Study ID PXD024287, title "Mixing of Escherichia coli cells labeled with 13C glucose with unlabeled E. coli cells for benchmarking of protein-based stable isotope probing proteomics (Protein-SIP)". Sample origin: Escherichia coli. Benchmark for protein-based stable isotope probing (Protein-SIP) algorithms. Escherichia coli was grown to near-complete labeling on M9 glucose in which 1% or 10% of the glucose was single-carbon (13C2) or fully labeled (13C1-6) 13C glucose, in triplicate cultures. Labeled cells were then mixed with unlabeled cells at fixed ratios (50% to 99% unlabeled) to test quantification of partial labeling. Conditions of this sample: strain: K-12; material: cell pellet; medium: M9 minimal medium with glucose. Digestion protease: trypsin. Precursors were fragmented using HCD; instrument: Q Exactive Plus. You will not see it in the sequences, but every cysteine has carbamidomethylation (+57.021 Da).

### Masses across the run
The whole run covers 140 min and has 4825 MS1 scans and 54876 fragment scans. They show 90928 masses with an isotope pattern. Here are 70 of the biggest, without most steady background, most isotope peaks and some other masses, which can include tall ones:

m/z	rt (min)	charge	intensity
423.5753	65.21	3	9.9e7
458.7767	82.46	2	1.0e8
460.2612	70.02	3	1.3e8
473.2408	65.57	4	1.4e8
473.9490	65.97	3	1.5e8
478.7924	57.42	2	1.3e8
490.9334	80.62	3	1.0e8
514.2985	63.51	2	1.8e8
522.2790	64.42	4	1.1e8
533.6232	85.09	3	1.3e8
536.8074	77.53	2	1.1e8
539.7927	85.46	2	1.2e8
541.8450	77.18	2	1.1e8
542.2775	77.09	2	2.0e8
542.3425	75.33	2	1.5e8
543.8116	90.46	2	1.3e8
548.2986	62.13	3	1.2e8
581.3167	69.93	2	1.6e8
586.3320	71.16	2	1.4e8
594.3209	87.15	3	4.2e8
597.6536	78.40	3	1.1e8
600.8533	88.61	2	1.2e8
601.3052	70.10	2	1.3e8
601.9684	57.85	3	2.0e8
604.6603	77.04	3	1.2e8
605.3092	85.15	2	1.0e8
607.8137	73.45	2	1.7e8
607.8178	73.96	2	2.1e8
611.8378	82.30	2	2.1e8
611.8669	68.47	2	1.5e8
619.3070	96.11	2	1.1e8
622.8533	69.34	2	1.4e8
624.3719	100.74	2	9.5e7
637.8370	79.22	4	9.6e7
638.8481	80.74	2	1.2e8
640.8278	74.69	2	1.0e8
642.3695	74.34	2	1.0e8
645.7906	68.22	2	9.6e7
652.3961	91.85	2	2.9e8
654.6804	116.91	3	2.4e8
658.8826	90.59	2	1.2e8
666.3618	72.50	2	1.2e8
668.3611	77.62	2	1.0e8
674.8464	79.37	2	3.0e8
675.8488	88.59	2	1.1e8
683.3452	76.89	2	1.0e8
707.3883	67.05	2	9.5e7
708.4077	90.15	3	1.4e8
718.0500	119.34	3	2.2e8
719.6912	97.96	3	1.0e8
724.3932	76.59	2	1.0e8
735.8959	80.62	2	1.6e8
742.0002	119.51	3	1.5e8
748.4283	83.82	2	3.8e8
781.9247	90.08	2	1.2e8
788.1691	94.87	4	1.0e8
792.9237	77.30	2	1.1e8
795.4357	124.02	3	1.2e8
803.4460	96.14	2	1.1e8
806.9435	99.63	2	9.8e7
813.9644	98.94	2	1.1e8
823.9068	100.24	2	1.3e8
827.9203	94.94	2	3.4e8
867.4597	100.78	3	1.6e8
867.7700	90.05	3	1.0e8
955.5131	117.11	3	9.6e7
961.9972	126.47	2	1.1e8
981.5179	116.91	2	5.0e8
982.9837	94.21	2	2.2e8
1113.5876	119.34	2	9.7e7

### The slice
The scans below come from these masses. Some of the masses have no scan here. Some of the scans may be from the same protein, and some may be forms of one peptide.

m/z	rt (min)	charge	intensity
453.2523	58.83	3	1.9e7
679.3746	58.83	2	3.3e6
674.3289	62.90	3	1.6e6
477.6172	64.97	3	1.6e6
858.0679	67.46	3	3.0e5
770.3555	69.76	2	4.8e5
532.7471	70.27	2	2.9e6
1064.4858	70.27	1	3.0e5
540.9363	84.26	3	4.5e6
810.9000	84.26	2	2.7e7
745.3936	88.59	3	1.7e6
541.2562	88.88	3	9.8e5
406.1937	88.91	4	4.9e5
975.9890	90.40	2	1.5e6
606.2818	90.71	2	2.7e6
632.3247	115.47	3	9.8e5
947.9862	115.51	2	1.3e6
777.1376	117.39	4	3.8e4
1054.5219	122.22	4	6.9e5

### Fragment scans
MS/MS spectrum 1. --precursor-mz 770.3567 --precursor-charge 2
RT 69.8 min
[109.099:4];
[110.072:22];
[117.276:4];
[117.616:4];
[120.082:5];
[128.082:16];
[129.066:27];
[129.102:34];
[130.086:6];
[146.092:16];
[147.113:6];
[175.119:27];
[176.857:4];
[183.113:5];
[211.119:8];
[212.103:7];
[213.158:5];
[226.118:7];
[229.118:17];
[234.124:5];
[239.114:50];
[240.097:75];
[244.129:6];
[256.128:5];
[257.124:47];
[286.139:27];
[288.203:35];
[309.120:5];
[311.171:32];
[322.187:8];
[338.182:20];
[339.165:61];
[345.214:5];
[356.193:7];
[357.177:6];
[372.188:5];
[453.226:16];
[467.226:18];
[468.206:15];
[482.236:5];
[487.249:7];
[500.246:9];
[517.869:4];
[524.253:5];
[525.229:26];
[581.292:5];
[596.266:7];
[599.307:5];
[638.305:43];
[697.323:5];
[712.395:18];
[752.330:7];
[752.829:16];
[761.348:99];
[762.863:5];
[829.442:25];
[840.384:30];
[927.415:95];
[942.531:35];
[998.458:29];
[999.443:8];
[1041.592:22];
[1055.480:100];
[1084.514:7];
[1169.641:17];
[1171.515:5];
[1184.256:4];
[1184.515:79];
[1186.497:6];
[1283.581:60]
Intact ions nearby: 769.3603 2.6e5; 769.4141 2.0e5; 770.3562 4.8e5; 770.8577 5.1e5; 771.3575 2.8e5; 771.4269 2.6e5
Call: QQVEGASAMGQMFR (99%)
Protein: Protein YdgA (ydgA, P77804)
Peaks accounted for: y1 (175.119); y2 (322.187); y3 (453.226); y4 (581.292); y5 (638.305); y7 (840.384); y8 (927.415); y9 (998.458); y10 (1055.480); y11 (1184.515); y12 (1283.581); b2 (257.124); b3 (356.193); y6-NH3 (752.330); y13-H2O 2+ (697.323); b2-H2O (239.114); b2-NH3 (240.097); b3-H2O (338.182); b3-NH3 (339.165); b4-H2O (467.226); b4-NH3 (468.206); b5-H2O (524.253); b5-NH3 (525.229); b6-NH3 (596.266); prec-H2O 2+ (761.348); internal GA (129.066); internal VE (229.118); internal VEG (286.139); internal QVE (357.177); immonium F (120.082)

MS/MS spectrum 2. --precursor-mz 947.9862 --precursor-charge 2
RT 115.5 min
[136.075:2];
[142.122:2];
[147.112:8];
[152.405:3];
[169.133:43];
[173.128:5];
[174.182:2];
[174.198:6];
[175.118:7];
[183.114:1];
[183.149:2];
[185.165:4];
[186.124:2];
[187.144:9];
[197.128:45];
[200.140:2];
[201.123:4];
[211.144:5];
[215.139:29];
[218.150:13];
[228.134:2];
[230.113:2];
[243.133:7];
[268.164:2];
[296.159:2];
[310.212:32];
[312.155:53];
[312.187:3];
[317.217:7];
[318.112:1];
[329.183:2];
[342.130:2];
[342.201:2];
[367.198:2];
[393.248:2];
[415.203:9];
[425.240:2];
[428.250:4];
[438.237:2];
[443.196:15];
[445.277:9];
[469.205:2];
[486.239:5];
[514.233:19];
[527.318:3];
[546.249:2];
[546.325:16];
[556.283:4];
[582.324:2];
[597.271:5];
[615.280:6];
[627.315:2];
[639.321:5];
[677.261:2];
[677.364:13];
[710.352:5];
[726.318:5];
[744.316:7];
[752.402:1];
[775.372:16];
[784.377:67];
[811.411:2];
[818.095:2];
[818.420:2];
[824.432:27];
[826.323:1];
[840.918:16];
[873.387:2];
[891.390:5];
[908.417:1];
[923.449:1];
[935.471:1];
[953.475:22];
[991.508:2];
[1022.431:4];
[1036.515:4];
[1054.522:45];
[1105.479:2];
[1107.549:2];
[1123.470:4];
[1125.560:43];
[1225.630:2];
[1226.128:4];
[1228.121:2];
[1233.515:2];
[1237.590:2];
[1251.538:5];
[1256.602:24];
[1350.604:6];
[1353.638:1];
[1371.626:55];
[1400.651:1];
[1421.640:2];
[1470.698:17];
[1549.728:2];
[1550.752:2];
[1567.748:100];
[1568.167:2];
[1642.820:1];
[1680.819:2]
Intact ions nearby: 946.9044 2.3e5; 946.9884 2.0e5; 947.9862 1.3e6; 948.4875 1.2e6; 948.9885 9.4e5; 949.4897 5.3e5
Call: LTIPVDMATEFMTQVAK (99%)
Protein: Protein YdgA (ydgA, P77804)
Peaks accounted for: y1 (147.112); y2 (218.150); y3 (317.217); y4 (445.277); y5 (546.325); y6 (677.364); y7 (824.432); y8 (953.475); y9 (1054.522); y10 (1125.560); y11 (1256.602); y12 (1371.626); y13 (1470.698); y14 (1567.748); y14 2+ (784.377); y15 (1680.819); y15 2+ (840.918); b2 (215.139); y2-H2O (200.140); y2-NH3 (201.123); y4-NH3 (428.250); y8-H2O (935.471); y9-H2O (1036.515); y10-H2O (1107.549); y14-H2O (1549.728); y14-H2O 2+ (775.372); b2-H2O (197.128); b3-H2O (310.212); b7-H2O (752.402); a2 (187.144); internal IP-CO (183.149); internal IP (211.144); internal QV (228.134); internal TQ (230.113); internal PVD (312.155); internal DMA (318.112); internal TQV (329.183); internal IPVD (425.240); internal PVDM (443.196); internal PVDMA (514.233); internal PVDMAT (615.280)

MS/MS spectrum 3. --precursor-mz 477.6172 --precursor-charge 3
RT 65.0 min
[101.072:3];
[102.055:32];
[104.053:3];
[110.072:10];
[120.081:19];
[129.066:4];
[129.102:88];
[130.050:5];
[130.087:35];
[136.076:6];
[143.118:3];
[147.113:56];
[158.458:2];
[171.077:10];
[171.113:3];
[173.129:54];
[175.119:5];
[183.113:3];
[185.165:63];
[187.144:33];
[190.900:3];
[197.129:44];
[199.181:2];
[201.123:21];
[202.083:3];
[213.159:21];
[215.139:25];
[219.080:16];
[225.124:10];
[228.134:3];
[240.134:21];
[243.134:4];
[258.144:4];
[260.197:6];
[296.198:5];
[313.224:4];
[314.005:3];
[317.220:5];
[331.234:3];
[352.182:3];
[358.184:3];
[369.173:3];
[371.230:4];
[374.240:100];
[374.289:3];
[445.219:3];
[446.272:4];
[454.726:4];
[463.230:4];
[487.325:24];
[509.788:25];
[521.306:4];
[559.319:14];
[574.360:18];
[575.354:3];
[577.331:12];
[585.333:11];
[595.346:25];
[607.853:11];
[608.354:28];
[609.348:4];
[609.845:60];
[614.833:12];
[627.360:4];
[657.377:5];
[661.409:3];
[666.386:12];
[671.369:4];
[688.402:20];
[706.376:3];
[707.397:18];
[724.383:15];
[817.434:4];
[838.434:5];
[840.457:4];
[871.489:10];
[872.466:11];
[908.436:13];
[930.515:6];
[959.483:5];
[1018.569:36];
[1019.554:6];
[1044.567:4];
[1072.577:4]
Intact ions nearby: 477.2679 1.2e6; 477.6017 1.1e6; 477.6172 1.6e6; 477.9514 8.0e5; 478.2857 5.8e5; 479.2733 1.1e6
Call: VLTVFGTRPEAIK (99%)
Protein: UDP-N-acetylglucosamine 2-epimerase (wecB, Q8XAR8)
Peaks accounted for: y1 (147.113); y2 (260.197); y3 (331.234); y8 (871.489); y9 (1018.569); y9 2+ (509.788); y10 2+ (559.319); y11 2+ (609.845); y12 2+ (666.386); b2 (213.159); y1-H2O (129.102); y1-NH3 (130.087); y3-H2O (313.224); y12-H2O 2+ (657.377); b3-H2O (296.198); a2 (185.165); immonium E (102.055); immonium F (120.081)
Likely also present: ELEKLENSLGGIK (3+, m/z 477.27): b2 (243.134); y3 (317.220); y4 (374.240); y5 (487.325); y7 (688.402)

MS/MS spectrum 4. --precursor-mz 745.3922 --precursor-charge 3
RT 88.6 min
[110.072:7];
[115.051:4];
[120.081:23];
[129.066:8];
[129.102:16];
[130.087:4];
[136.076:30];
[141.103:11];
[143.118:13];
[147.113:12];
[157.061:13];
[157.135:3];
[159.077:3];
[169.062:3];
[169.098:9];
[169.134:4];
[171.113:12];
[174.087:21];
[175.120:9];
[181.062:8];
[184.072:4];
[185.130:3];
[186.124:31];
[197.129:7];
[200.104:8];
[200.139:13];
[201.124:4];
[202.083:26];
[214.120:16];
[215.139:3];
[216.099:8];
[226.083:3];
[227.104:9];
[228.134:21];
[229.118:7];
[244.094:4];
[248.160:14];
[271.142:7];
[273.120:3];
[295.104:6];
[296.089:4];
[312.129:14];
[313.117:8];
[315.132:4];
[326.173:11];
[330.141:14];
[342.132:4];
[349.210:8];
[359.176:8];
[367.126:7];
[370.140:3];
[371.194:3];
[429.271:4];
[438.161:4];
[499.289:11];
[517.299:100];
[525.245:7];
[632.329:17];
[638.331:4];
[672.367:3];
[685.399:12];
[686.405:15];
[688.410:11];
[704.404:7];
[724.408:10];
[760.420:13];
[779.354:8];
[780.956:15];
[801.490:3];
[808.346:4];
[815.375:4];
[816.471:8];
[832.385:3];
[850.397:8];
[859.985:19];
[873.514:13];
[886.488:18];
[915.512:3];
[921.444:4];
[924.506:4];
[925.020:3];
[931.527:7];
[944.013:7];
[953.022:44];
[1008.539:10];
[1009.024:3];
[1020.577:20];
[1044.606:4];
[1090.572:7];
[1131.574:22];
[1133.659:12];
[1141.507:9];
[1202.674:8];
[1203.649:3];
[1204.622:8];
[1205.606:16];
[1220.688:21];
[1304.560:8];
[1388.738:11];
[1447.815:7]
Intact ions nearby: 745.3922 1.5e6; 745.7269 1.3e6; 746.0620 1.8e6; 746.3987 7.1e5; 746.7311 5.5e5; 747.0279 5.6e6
Call: NSQGESALNLSLFLKDPATTK (99%)
Protein: Protein YdgA (ydgA, P77804)
Peaks accounted for: y1 (147.113); y2 (248.160); y3 (349.210); y5 (517.299); y6 (632.329); y7 (760.420); y8 (873.514); y9 (1020.577); y10 (1133.659); y11 (1220.688); y13 (1447.815); y13 2+ (724.408); y14 2+ (780.956); y15 2+ (816.471); y16 2+ (859.985); y17 2+ (924.506); y18 2+ (953.022); b2 (202.083); b3 (330.141); y1-H2O (129.102); y1-NH3 (130.087); y5-H2O (499.289); y11-H2O (1202.674); y11-NH3 (1203.649); y17-H2O 2+ (915.512); y18-H2O 2+ (944.013); y19-NH3 2+ (1008.539); b2-H2O (184.072); b3-H2O (312.129); b3-NH3 (313.117); b4-NH3 (370.140); a2 (174.087); internal PA-CO (141.103); internal AL-CO (157.135); internal SA (159.077); internal PA (169.098); internal AL (185.130); internal LN-CO (200.139); internal LS (201.124); internal SQ (216.099); internal LN (228.134); internal SQG (273.120); internal QGE (315.132); internal PATT (371.194); immonium F (120.081)

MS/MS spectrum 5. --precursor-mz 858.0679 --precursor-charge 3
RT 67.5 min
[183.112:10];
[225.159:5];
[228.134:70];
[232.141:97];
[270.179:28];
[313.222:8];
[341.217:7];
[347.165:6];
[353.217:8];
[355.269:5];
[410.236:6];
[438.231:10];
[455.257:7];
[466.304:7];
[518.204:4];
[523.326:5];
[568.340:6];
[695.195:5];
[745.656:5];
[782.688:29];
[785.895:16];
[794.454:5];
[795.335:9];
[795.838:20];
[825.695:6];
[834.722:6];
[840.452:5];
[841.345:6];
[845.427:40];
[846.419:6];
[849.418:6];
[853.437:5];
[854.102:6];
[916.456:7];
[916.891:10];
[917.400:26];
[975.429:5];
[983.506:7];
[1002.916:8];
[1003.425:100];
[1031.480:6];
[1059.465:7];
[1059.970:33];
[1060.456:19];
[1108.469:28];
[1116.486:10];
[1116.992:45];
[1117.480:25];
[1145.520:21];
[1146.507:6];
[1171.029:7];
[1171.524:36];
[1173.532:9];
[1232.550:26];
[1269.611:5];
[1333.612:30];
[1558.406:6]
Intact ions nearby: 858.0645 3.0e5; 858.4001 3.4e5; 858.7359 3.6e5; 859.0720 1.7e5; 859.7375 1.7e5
Call: AGVLNLGDKDLSRDDYSYNEDGR (90%)
Protein: Colicin I receptor (cirA, P17315)
Peaks accounted for: y2 (232.141); y3 (347.165); y8 (1003.425); y13 2+ (795.335); y15 2+ (916.891); y17 2+ (1002.916); y18 2+ (1059.465); y19 2+ (1116.486); b3 (228.134); b4 (341.217); b5 (455.257); b6 (568.340); b10 (983.506); b21 2+ (1171.029); b5-NH3 (438.231); a4 (313.222); internal GVL (270.179)

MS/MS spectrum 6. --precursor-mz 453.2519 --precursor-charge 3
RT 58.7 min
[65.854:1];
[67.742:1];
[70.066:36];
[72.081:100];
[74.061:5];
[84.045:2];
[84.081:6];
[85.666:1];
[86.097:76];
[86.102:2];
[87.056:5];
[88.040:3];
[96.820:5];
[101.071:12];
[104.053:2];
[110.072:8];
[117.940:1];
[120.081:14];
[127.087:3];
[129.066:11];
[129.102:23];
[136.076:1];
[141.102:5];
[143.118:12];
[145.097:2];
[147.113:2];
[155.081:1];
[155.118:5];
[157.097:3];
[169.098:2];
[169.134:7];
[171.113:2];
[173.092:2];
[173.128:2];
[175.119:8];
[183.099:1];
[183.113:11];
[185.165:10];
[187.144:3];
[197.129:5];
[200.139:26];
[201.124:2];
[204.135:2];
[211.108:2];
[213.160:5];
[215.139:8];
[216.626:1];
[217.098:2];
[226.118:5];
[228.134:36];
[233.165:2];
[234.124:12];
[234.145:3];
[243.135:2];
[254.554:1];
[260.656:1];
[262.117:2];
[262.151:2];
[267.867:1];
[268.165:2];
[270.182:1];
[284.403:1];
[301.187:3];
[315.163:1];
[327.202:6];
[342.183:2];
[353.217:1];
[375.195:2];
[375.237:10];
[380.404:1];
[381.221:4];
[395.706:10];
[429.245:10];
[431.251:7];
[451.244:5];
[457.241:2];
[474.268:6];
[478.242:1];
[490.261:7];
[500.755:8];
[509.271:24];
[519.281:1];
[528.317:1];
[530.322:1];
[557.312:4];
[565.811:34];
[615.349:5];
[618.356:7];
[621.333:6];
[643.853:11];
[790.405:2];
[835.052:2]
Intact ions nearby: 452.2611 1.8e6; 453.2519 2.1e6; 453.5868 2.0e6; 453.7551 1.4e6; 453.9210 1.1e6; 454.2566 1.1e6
Call: AGVLNLGDKDLSR (99%)
Protein: Colicin I receptor (cirA, P17315)
Peaks accounted for: y1 (175.119); y2 (262.151); y3 (375.237); y4 (490.261); y5 (618.356); y7 (790.405); y7 2+ (395.706); y9 2+ (509.271); y10 2+ (565.811); y11 2+ (615.349); y12 2+ (643.853); b2 (129.066); b3 (228.134); y9-NH3 2+ (500.755); a2 (101.071); a3 (200.139); internal GV-CO (129.102); internal LG-CO (143.118); internal GV (157.097); internal LG (171.113); internal LS-CO (173.128); internal LS-H2O (183.113); internal VL-CO (185.165); internal LS (201.124); internal VL (213.160); internal GVL (270.182); internal VLN (327.202); immonium V (72.081); immonium K-NH3 (84.081); immonium L/I (86.097); immonium N (87.056); immonium D (88.040)

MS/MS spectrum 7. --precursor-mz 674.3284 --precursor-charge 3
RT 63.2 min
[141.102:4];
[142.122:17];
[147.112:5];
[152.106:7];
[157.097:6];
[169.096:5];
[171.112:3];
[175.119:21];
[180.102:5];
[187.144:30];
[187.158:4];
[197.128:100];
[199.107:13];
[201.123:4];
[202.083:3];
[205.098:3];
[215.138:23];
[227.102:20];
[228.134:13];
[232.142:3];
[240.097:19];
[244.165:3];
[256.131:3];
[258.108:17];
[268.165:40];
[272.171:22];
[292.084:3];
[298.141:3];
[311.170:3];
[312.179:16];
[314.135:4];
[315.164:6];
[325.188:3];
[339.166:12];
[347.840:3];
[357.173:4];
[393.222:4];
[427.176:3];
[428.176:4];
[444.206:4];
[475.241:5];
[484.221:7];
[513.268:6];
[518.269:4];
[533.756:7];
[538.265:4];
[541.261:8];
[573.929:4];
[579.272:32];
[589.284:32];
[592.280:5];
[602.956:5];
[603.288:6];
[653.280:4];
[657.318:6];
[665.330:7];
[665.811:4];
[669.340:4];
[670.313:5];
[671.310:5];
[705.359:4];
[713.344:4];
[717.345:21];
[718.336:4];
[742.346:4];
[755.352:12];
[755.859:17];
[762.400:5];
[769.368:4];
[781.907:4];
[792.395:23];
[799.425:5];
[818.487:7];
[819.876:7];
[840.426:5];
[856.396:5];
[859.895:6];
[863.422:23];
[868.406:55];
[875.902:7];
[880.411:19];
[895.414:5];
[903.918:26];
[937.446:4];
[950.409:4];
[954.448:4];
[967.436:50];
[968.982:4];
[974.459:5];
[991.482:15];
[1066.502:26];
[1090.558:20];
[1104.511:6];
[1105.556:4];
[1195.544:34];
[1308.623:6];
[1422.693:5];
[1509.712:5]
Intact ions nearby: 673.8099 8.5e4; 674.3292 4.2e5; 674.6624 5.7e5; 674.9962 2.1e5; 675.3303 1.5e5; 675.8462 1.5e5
Call: LTAPESNLEVSYQNYHR (99%)
Protein: Protein YdgA (ydgA, P77804)
Peaks accounted for: y1 (175.119); y2 (312.179); y3 (475.241); y4 (589.284); y5 (717.345); y6 (880.411); y7 (967.436); y7 2+ (484.221); y8 (1066.502); y8 2+ (533.756); y9 (1195.544); y10 (1308.623); y11 (1422.693); y12 (1509.712); y12 2+ (755.352); y13 2+ (819.876); y14 2+ (868.406); y14 3+ (579.272); y15 2+ (903.918); y16 2+ (954.448); b2 (215.138); b7 (713.344); y7-NH3 (950.409); y14-NH3 2+ (859.895); y15-NH3 2+ (895.414); b2-H2O (197.128); b3-H2O (268.165); a2 (187.144); internal AP-CO (141.102); internal AP (169.096); internal PE-CO (199.107); internal SN (202.083); internal PE (227.102); internal NL (228.134); internal APE (298.141); internal PES (314.135); internal SNL (315.164); internal NLE-H2O (339.166); internal NLE (357.173); internal PESN (428.176); internal ESNL (444.206); internal PESNL (541.261); y12 2+ isotope (755.859)

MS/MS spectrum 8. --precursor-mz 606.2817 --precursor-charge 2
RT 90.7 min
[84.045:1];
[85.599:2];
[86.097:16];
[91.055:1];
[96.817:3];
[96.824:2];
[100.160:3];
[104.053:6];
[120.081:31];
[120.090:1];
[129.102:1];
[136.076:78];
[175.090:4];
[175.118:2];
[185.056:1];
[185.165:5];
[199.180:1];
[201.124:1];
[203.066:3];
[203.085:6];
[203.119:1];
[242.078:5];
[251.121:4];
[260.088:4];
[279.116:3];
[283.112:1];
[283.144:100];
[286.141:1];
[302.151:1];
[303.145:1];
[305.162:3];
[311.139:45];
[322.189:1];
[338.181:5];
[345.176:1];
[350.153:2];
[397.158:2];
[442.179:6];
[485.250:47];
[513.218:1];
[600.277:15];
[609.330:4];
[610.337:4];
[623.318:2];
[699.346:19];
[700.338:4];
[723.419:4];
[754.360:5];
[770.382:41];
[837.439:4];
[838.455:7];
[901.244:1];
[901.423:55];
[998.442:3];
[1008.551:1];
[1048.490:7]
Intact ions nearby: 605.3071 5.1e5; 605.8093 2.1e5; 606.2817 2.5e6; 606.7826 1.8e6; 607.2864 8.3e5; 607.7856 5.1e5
Call: YFMAVDYRF (99%)
Protein: Colicin I receptor (cirA, P17315)
Peaks accounted for: y2 (322.189); y3 (485.250); y4 (600.277); y5 (699.346); y6 (770.382); y7 (901.423); y8 (1048.490); b2 (311.139); b3 (442.179); b4 (513.218); y2-NH3 (305.162); a2 (283.144); internal MA-CO (175.090); internal MA (203.085); internal FM-CO (251.121); internal FM (279.116); internal AVD (286.141); internal MAV (302.151); internal FMA (350.153); immonium M (104.053); immonium F (120.081); immonium Y (136.076)

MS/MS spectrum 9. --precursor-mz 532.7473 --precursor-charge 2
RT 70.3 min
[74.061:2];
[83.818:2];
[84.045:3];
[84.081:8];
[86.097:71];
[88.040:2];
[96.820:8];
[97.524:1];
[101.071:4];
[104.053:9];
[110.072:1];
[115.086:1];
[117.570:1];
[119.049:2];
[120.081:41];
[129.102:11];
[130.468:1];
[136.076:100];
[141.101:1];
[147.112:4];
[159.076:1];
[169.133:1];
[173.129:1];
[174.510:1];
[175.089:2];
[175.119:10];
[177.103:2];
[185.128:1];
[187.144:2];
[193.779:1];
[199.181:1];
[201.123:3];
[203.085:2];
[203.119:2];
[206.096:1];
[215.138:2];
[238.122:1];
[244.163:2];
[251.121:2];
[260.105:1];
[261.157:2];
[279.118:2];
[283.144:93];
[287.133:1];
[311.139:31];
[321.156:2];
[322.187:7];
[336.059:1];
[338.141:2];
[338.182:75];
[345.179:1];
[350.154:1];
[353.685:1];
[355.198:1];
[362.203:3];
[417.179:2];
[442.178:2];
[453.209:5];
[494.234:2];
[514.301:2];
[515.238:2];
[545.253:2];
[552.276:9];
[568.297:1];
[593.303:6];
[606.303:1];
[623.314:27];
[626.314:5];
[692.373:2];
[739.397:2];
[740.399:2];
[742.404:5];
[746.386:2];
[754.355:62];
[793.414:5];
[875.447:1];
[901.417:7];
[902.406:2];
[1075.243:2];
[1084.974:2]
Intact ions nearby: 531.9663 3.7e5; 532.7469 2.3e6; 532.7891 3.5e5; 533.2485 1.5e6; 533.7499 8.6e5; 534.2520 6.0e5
Relative to scan 8, this peptide measures about 147.07 Da lighter. The peaks in common include that scan's b2 and b3. Moved by the same mass: scan 8's y2 to 175.119 (y1 here), y3 to 338.182 (y2 here), y4 to 453.209 (y3 here), y5 to 552.276 (y4 here), y6 to 623.314 (y5 here).
Call: YFMAVDYR (99%)
Protein: Colicin I receptor (cirA, P17315)
Peaks accounted for: y1 (175.119); y2 (338.182); y3 (453.209); y4 (552.276); y5 (623.314); y6 (754.355); y7 (901.417); b2 (311.139); b3 (442.178); y2-NH3 (321.156); a2 (283.144); internal MA-CO (175.089); internal MA (203.085); internal FM-CO (251.121); internal FM (279.118); internal FMA (350.154); internal MAVD (417.179); immonium D (88.040); immonium M (104.053); immonium F (120.081); immonium Y (136.076)
Likely also present: KVSQALDILTYTNK (3+, m/z 531.97): y1 (147.112); y2 (261.157); y3 (362.203); b5 (514.301); y5 (626.314); y6 (739.397); b7 (742.404)

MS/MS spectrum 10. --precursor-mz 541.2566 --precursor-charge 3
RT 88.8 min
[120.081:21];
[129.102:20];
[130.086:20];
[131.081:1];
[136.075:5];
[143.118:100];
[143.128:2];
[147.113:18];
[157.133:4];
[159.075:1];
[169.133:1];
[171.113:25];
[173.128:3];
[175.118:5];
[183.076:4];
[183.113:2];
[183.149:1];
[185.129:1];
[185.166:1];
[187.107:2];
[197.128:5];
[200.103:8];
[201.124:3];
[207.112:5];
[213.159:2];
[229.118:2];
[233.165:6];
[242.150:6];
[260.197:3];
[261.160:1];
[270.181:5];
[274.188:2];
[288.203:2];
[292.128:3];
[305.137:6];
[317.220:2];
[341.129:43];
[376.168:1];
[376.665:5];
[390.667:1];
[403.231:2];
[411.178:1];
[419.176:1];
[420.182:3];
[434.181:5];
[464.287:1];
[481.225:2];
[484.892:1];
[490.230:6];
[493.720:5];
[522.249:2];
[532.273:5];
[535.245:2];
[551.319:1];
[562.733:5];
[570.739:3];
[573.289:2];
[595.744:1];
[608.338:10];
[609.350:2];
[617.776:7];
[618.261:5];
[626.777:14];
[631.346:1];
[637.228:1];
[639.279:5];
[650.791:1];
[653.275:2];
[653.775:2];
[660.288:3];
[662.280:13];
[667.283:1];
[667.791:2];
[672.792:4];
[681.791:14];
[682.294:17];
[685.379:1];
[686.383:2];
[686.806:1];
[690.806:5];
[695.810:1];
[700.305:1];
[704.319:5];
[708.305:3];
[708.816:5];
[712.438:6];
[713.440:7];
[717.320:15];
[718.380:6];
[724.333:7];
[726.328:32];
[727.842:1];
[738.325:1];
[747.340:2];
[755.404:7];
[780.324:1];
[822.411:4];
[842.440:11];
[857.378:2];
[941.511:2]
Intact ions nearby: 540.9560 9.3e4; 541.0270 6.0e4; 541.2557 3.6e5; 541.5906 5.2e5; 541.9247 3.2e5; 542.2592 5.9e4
Call: GLAQGTDVSFGSFGLK + a calcium ion in place of two protons (+37.947 Da) (site open) (90%)
Protein: Large ribosomal subunit protein uL16 (rplP, P0ADY9)
Peaks accounted for: y1 (147.113); y2 (260.197); y3 (317.220); y4 (464.287); y5 (551.319); y6 (608.338); y7 (755.404); y8 (842.440); y9 (941.511); y12 2+ (626.777); y13 2+ (690.806); y14 2+ (726.328); y15 3+ (522.249); b2 (171.113); b3 (242.150); b8 (780.324); y1-H2O (129.102); y1-NH3 (130.086); y12-H2O 2+ (617.776); y12-NH3 2+ (618.261); y13-NH3 2+ (682.294); y14-H2O 2+ (717.320); a2 (143.118); internal GT-CO (131.081); internal LA-CO (157.133); internal GT (159.075); internal LA (185.129); internal VS (187.107); internal AQ (200.103); internal SFG (292.128); immonium F (120.081)

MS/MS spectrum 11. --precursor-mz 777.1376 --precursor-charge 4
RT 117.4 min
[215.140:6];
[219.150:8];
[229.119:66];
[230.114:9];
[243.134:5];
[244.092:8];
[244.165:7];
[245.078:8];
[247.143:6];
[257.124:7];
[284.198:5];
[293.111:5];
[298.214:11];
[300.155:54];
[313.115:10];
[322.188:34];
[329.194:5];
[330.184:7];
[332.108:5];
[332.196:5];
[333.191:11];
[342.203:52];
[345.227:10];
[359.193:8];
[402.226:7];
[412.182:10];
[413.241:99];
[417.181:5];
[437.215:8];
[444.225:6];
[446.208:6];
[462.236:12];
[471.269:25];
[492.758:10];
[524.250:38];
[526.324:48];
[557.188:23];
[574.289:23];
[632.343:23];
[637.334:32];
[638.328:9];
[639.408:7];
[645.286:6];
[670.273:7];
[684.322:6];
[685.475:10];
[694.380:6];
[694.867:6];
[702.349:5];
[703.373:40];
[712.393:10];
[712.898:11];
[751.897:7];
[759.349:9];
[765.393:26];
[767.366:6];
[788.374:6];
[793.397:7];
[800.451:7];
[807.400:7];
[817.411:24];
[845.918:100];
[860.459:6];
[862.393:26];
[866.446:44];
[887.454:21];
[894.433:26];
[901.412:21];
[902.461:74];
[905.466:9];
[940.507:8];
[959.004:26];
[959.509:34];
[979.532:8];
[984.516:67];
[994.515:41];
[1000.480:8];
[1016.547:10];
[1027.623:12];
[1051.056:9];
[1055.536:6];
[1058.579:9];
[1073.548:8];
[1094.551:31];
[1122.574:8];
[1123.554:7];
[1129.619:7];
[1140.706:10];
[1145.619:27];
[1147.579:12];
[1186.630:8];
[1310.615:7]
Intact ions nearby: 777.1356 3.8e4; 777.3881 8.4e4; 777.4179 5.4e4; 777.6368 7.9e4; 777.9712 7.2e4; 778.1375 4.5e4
Call: FVTLEDTPLIGVTQSYSCSLEQISDFR (90%)
Protein: Right origin-binding protein (rob, P0ACI1)
Peaks accounted for: y2 (322.188); y3 (437.215); y4 (524.250); y5 (637.334); y6 (765.393); y7 (894.433); y9 (1094.551); b2 (247.143); b10 (1129.619); b11 (1186.630); b3-H2O (330.184); a2 (219.150)
Likely also present: DIIAILGMDELSEEDKLVVAR (3+, m/z 777.09): b2 (229.119); b3 (342.203); y3 (345.227); b4 (413.241); b5 (526.324); b6 (639.408); y6 (685.475); y10 (1145.619)

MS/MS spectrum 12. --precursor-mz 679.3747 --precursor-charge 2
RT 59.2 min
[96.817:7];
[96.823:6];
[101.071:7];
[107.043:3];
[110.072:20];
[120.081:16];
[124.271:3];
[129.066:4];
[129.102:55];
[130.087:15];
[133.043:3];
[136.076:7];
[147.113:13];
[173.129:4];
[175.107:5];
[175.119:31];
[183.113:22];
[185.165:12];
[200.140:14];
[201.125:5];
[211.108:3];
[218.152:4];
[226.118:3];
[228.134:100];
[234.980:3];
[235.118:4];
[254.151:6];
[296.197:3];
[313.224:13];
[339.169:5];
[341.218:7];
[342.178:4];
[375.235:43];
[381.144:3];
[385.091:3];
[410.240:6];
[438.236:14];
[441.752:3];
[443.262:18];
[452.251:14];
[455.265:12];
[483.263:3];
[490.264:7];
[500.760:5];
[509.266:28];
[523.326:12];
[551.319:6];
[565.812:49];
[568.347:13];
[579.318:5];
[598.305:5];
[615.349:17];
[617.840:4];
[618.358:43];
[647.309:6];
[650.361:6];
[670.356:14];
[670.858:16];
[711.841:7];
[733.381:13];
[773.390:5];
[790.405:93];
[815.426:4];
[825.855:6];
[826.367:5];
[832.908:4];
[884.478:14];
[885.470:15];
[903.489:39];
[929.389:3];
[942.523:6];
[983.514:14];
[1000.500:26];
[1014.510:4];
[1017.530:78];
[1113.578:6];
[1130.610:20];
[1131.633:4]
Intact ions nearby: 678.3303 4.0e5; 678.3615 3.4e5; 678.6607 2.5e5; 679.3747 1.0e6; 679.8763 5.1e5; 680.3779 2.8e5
The same neutral mass as scan 6, at another charge and at about the same time. The peaks in common include scan 6's y1, y3, y4, y5, y7, y9 2+, y10 2+ and y11 2+.
Call: AGVLNLGDKDLSR (99%)
Protein: Colicin I receptor (cirA, P17315)
Peaks accounted for: y1 (175.119); y3 (375.235); y4 (490.264); y5 (618.358); y6 (733.381); y7 (790.405); y8 (903.489); y8 2+ (452.251); y9 (1017.530); y9 2+ (509.266); y10 (1130.610); y10 2+ (565.812); y11 2+ (615.349); b2 (129.066); b3 (228.134); b4 (341.218); b5 (455.265); b6 (568.347); b10 (983.514); y7-NH3 (773.390); y8-H2O (885.470); y9-NH3 (1000.500); y9-NH3 2+ (500.760); y10-NH3 (1113.578); b5-NH3 (438.236); b6-NH3 (551.319); b10-H2O 2+ (483.263); a2 (101.071); a3 (200.140); a4 (313.224); prec-NH3 2+ (670.858); internal LS-CO (173.129); internal LS-H2O (183.113); internal LS (201.125)

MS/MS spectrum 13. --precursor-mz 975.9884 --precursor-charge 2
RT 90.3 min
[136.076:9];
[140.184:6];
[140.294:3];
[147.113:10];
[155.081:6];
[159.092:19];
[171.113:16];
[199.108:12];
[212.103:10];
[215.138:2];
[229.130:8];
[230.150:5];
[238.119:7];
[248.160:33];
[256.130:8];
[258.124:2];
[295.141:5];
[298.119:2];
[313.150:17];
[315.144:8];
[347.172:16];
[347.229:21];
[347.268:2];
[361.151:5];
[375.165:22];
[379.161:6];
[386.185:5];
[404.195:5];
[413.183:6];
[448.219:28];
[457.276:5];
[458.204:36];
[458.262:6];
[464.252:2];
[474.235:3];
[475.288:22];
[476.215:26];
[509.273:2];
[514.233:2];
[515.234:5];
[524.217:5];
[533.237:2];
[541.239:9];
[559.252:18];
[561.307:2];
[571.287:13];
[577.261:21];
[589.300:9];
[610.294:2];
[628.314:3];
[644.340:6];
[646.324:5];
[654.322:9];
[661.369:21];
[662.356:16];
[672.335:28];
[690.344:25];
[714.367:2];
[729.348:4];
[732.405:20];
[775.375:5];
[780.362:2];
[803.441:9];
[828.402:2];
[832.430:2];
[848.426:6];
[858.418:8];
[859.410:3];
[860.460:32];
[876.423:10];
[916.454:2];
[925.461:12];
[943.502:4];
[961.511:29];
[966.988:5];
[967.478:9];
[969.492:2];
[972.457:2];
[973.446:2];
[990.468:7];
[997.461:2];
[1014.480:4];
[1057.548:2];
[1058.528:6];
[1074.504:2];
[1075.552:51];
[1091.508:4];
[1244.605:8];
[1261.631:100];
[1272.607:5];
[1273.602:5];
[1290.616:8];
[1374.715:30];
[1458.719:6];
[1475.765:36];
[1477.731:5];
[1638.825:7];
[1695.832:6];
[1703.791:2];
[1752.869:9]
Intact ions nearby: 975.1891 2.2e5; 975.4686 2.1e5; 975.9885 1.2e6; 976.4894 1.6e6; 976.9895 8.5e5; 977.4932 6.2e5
Call: TPGGYTIWNTGAAWQVTK (99%)
Protein: Colicin I receptor (cirA, P17315)
Peaks accounted for: y1 (147.113); y2 (248.160); y3 (347.229); y4 (475.288); y5 (661.369); y6 (732.405); y7 (803.441); y8 (860.460); y9 (961.511); y10 (1075.552); y11 (1261.631); y12 (1374.715); y13 (1475.765); y14 (1638.825); y15 (1695.832); y15 2+ (848.426); y16 (1752.869); y17 2+ (925.461); b2 (199.108); b3 (256.130); b4 (313.150); b5 (476.215); b6 (577.261); b7 (690.344); b8 (876.423); b9 (990.468); b10 (1091.508); b13 (1290.616); y2-H2O (230.150); y4-H2O (457.276); y4-NH3 (458.262); y5-NH3 (644.340); y9-H2O (943.502); y10-H2O (1057.548); y10-NH3 (1058.528); y11-NH3 (1244.605); y17-H2O 2+ (916.454); b3-H2O (238.119); b4-H2O (295.141); b5-H2O (458.204); b6-H2O (559.252); b7-H2O (672.335); b8-H2O (858.418); b9-H2O (972.457); b9-NH3 (973.446); b13-H2O (1272.607); a2 (171.113); a5 (448.219); prec-H2O 2+ (966.988); prec-NH3 2+ (967.478); internal PG (155.081); internal PGG (212.103); internal TI (215.138); internal AW (258.124); internal WQ (315.144); internal PGGY (375.165); internal GGYT (379.161); internal AWQ (386.185); internal PGGYTI (589.300); immonium Y (136.076); immonium W (159.092); b13-H2O isotope (1273.602)

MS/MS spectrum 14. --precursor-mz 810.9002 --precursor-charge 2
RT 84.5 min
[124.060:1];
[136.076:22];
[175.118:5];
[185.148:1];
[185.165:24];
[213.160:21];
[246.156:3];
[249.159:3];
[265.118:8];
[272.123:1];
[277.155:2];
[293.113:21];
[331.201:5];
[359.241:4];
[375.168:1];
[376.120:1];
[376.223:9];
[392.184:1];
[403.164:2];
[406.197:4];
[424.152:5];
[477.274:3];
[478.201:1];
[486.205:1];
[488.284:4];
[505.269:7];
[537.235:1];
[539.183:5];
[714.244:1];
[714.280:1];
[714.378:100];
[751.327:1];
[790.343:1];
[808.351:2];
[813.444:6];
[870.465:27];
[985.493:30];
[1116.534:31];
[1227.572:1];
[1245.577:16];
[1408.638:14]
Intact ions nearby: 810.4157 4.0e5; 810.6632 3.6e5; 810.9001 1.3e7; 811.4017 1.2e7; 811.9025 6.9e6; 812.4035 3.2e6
Call: VLYEMDGVPEELAR (99%)
Protein: Large ribosomal subunit protein uL16 (rplP, P0ADY9)
Peaks accounted for: y1 (175.118); y2 (246.156); y3 (359.241); y4 (488.284); y6 (714.378); y7 (813.444); y8 (870.465); y9 (985.493); y10 (1116.534); y11 (1245.577); y12 (1408.638); b2 (213.160); b3 (376.223); b4 (505.269); b6 (751.327); b7 (808.351); y11-H2O (1227.572); b7-H2O (790.343); a2 (185.165); a4 (477.274); internal LY-CO (249.159); internal YE-CO (265.118); internal DGV (272.123); internal LY (277.155); internal YE (293.113); internal MDGV (403.164); internal LYE (406.197); internal YEM (424.152); internal LYEM (537.235); internal YEMD (539.183); immonium Y (136.076)

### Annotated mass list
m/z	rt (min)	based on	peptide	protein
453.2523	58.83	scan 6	AGVLNLGDKDLSR	cirA
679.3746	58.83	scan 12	AGVLNLGDKDLSR	cirA
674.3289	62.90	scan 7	LTAPESNLEVSYQNYHR	ydgA
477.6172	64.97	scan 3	VLTVFGTRPEAIK	wecB
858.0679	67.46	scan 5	AGVLNLGDKDLSRDDYSYNEDGR	cirA
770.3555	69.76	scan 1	QQVEGASAMGQMFR	ydgA
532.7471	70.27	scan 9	YFMAVDYR	cirA
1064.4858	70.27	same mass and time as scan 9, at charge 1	YFMAVDYR	cirA
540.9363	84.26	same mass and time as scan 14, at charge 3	VLYEMDGVPEELAR	rplP
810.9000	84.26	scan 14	VLYEMDGVPEELAR	rplP
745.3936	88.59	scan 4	NSQGESALNLSLFLKDPATTK	ydgA
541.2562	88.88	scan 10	GLAQGTDVSFGSFGLK + a calcium ion in place of two protons (+37.947 Da) (site open)	rplP
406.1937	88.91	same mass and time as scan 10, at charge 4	GLAQGTDVSFGSFGLK plus a calcium ion in place of two protons (+37.947 Da), site not determined	rplP
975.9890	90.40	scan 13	TPGGYTIWNTGAAWQVTK	cirA
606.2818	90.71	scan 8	YFMAVDYRF	cirA
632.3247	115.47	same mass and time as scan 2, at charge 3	LTIPVDMATEFMTQVAK	ydgA
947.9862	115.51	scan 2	LTIPVDMATEFMTQVAK	ydgA
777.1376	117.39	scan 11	FVTLEDTPLIGVTQSYSCSLEQISDFR	rob
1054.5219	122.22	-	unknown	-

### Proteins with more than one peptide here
- Scans 1, 2, 4 and 7: 4 peptides of Protein YdgA (ydgA, P77804). These scans cover residues 46-62, 365-385, 406-422 and 437-450 of its 502 residues.
- Scans 5, 6, 8, 9, 12 and 13: 5 peptides of Colicin I receptor (cirA, P17315). These scans cover residues 608-625, 631-653 and 655-663 of its 663 residues.
- Scans 10 and 14: 2 peptides of Large ribosomal subunit protein uL16 (rplP, P0ADY9). These scans cover residues 19-34 and 101-114 of its 136 residues.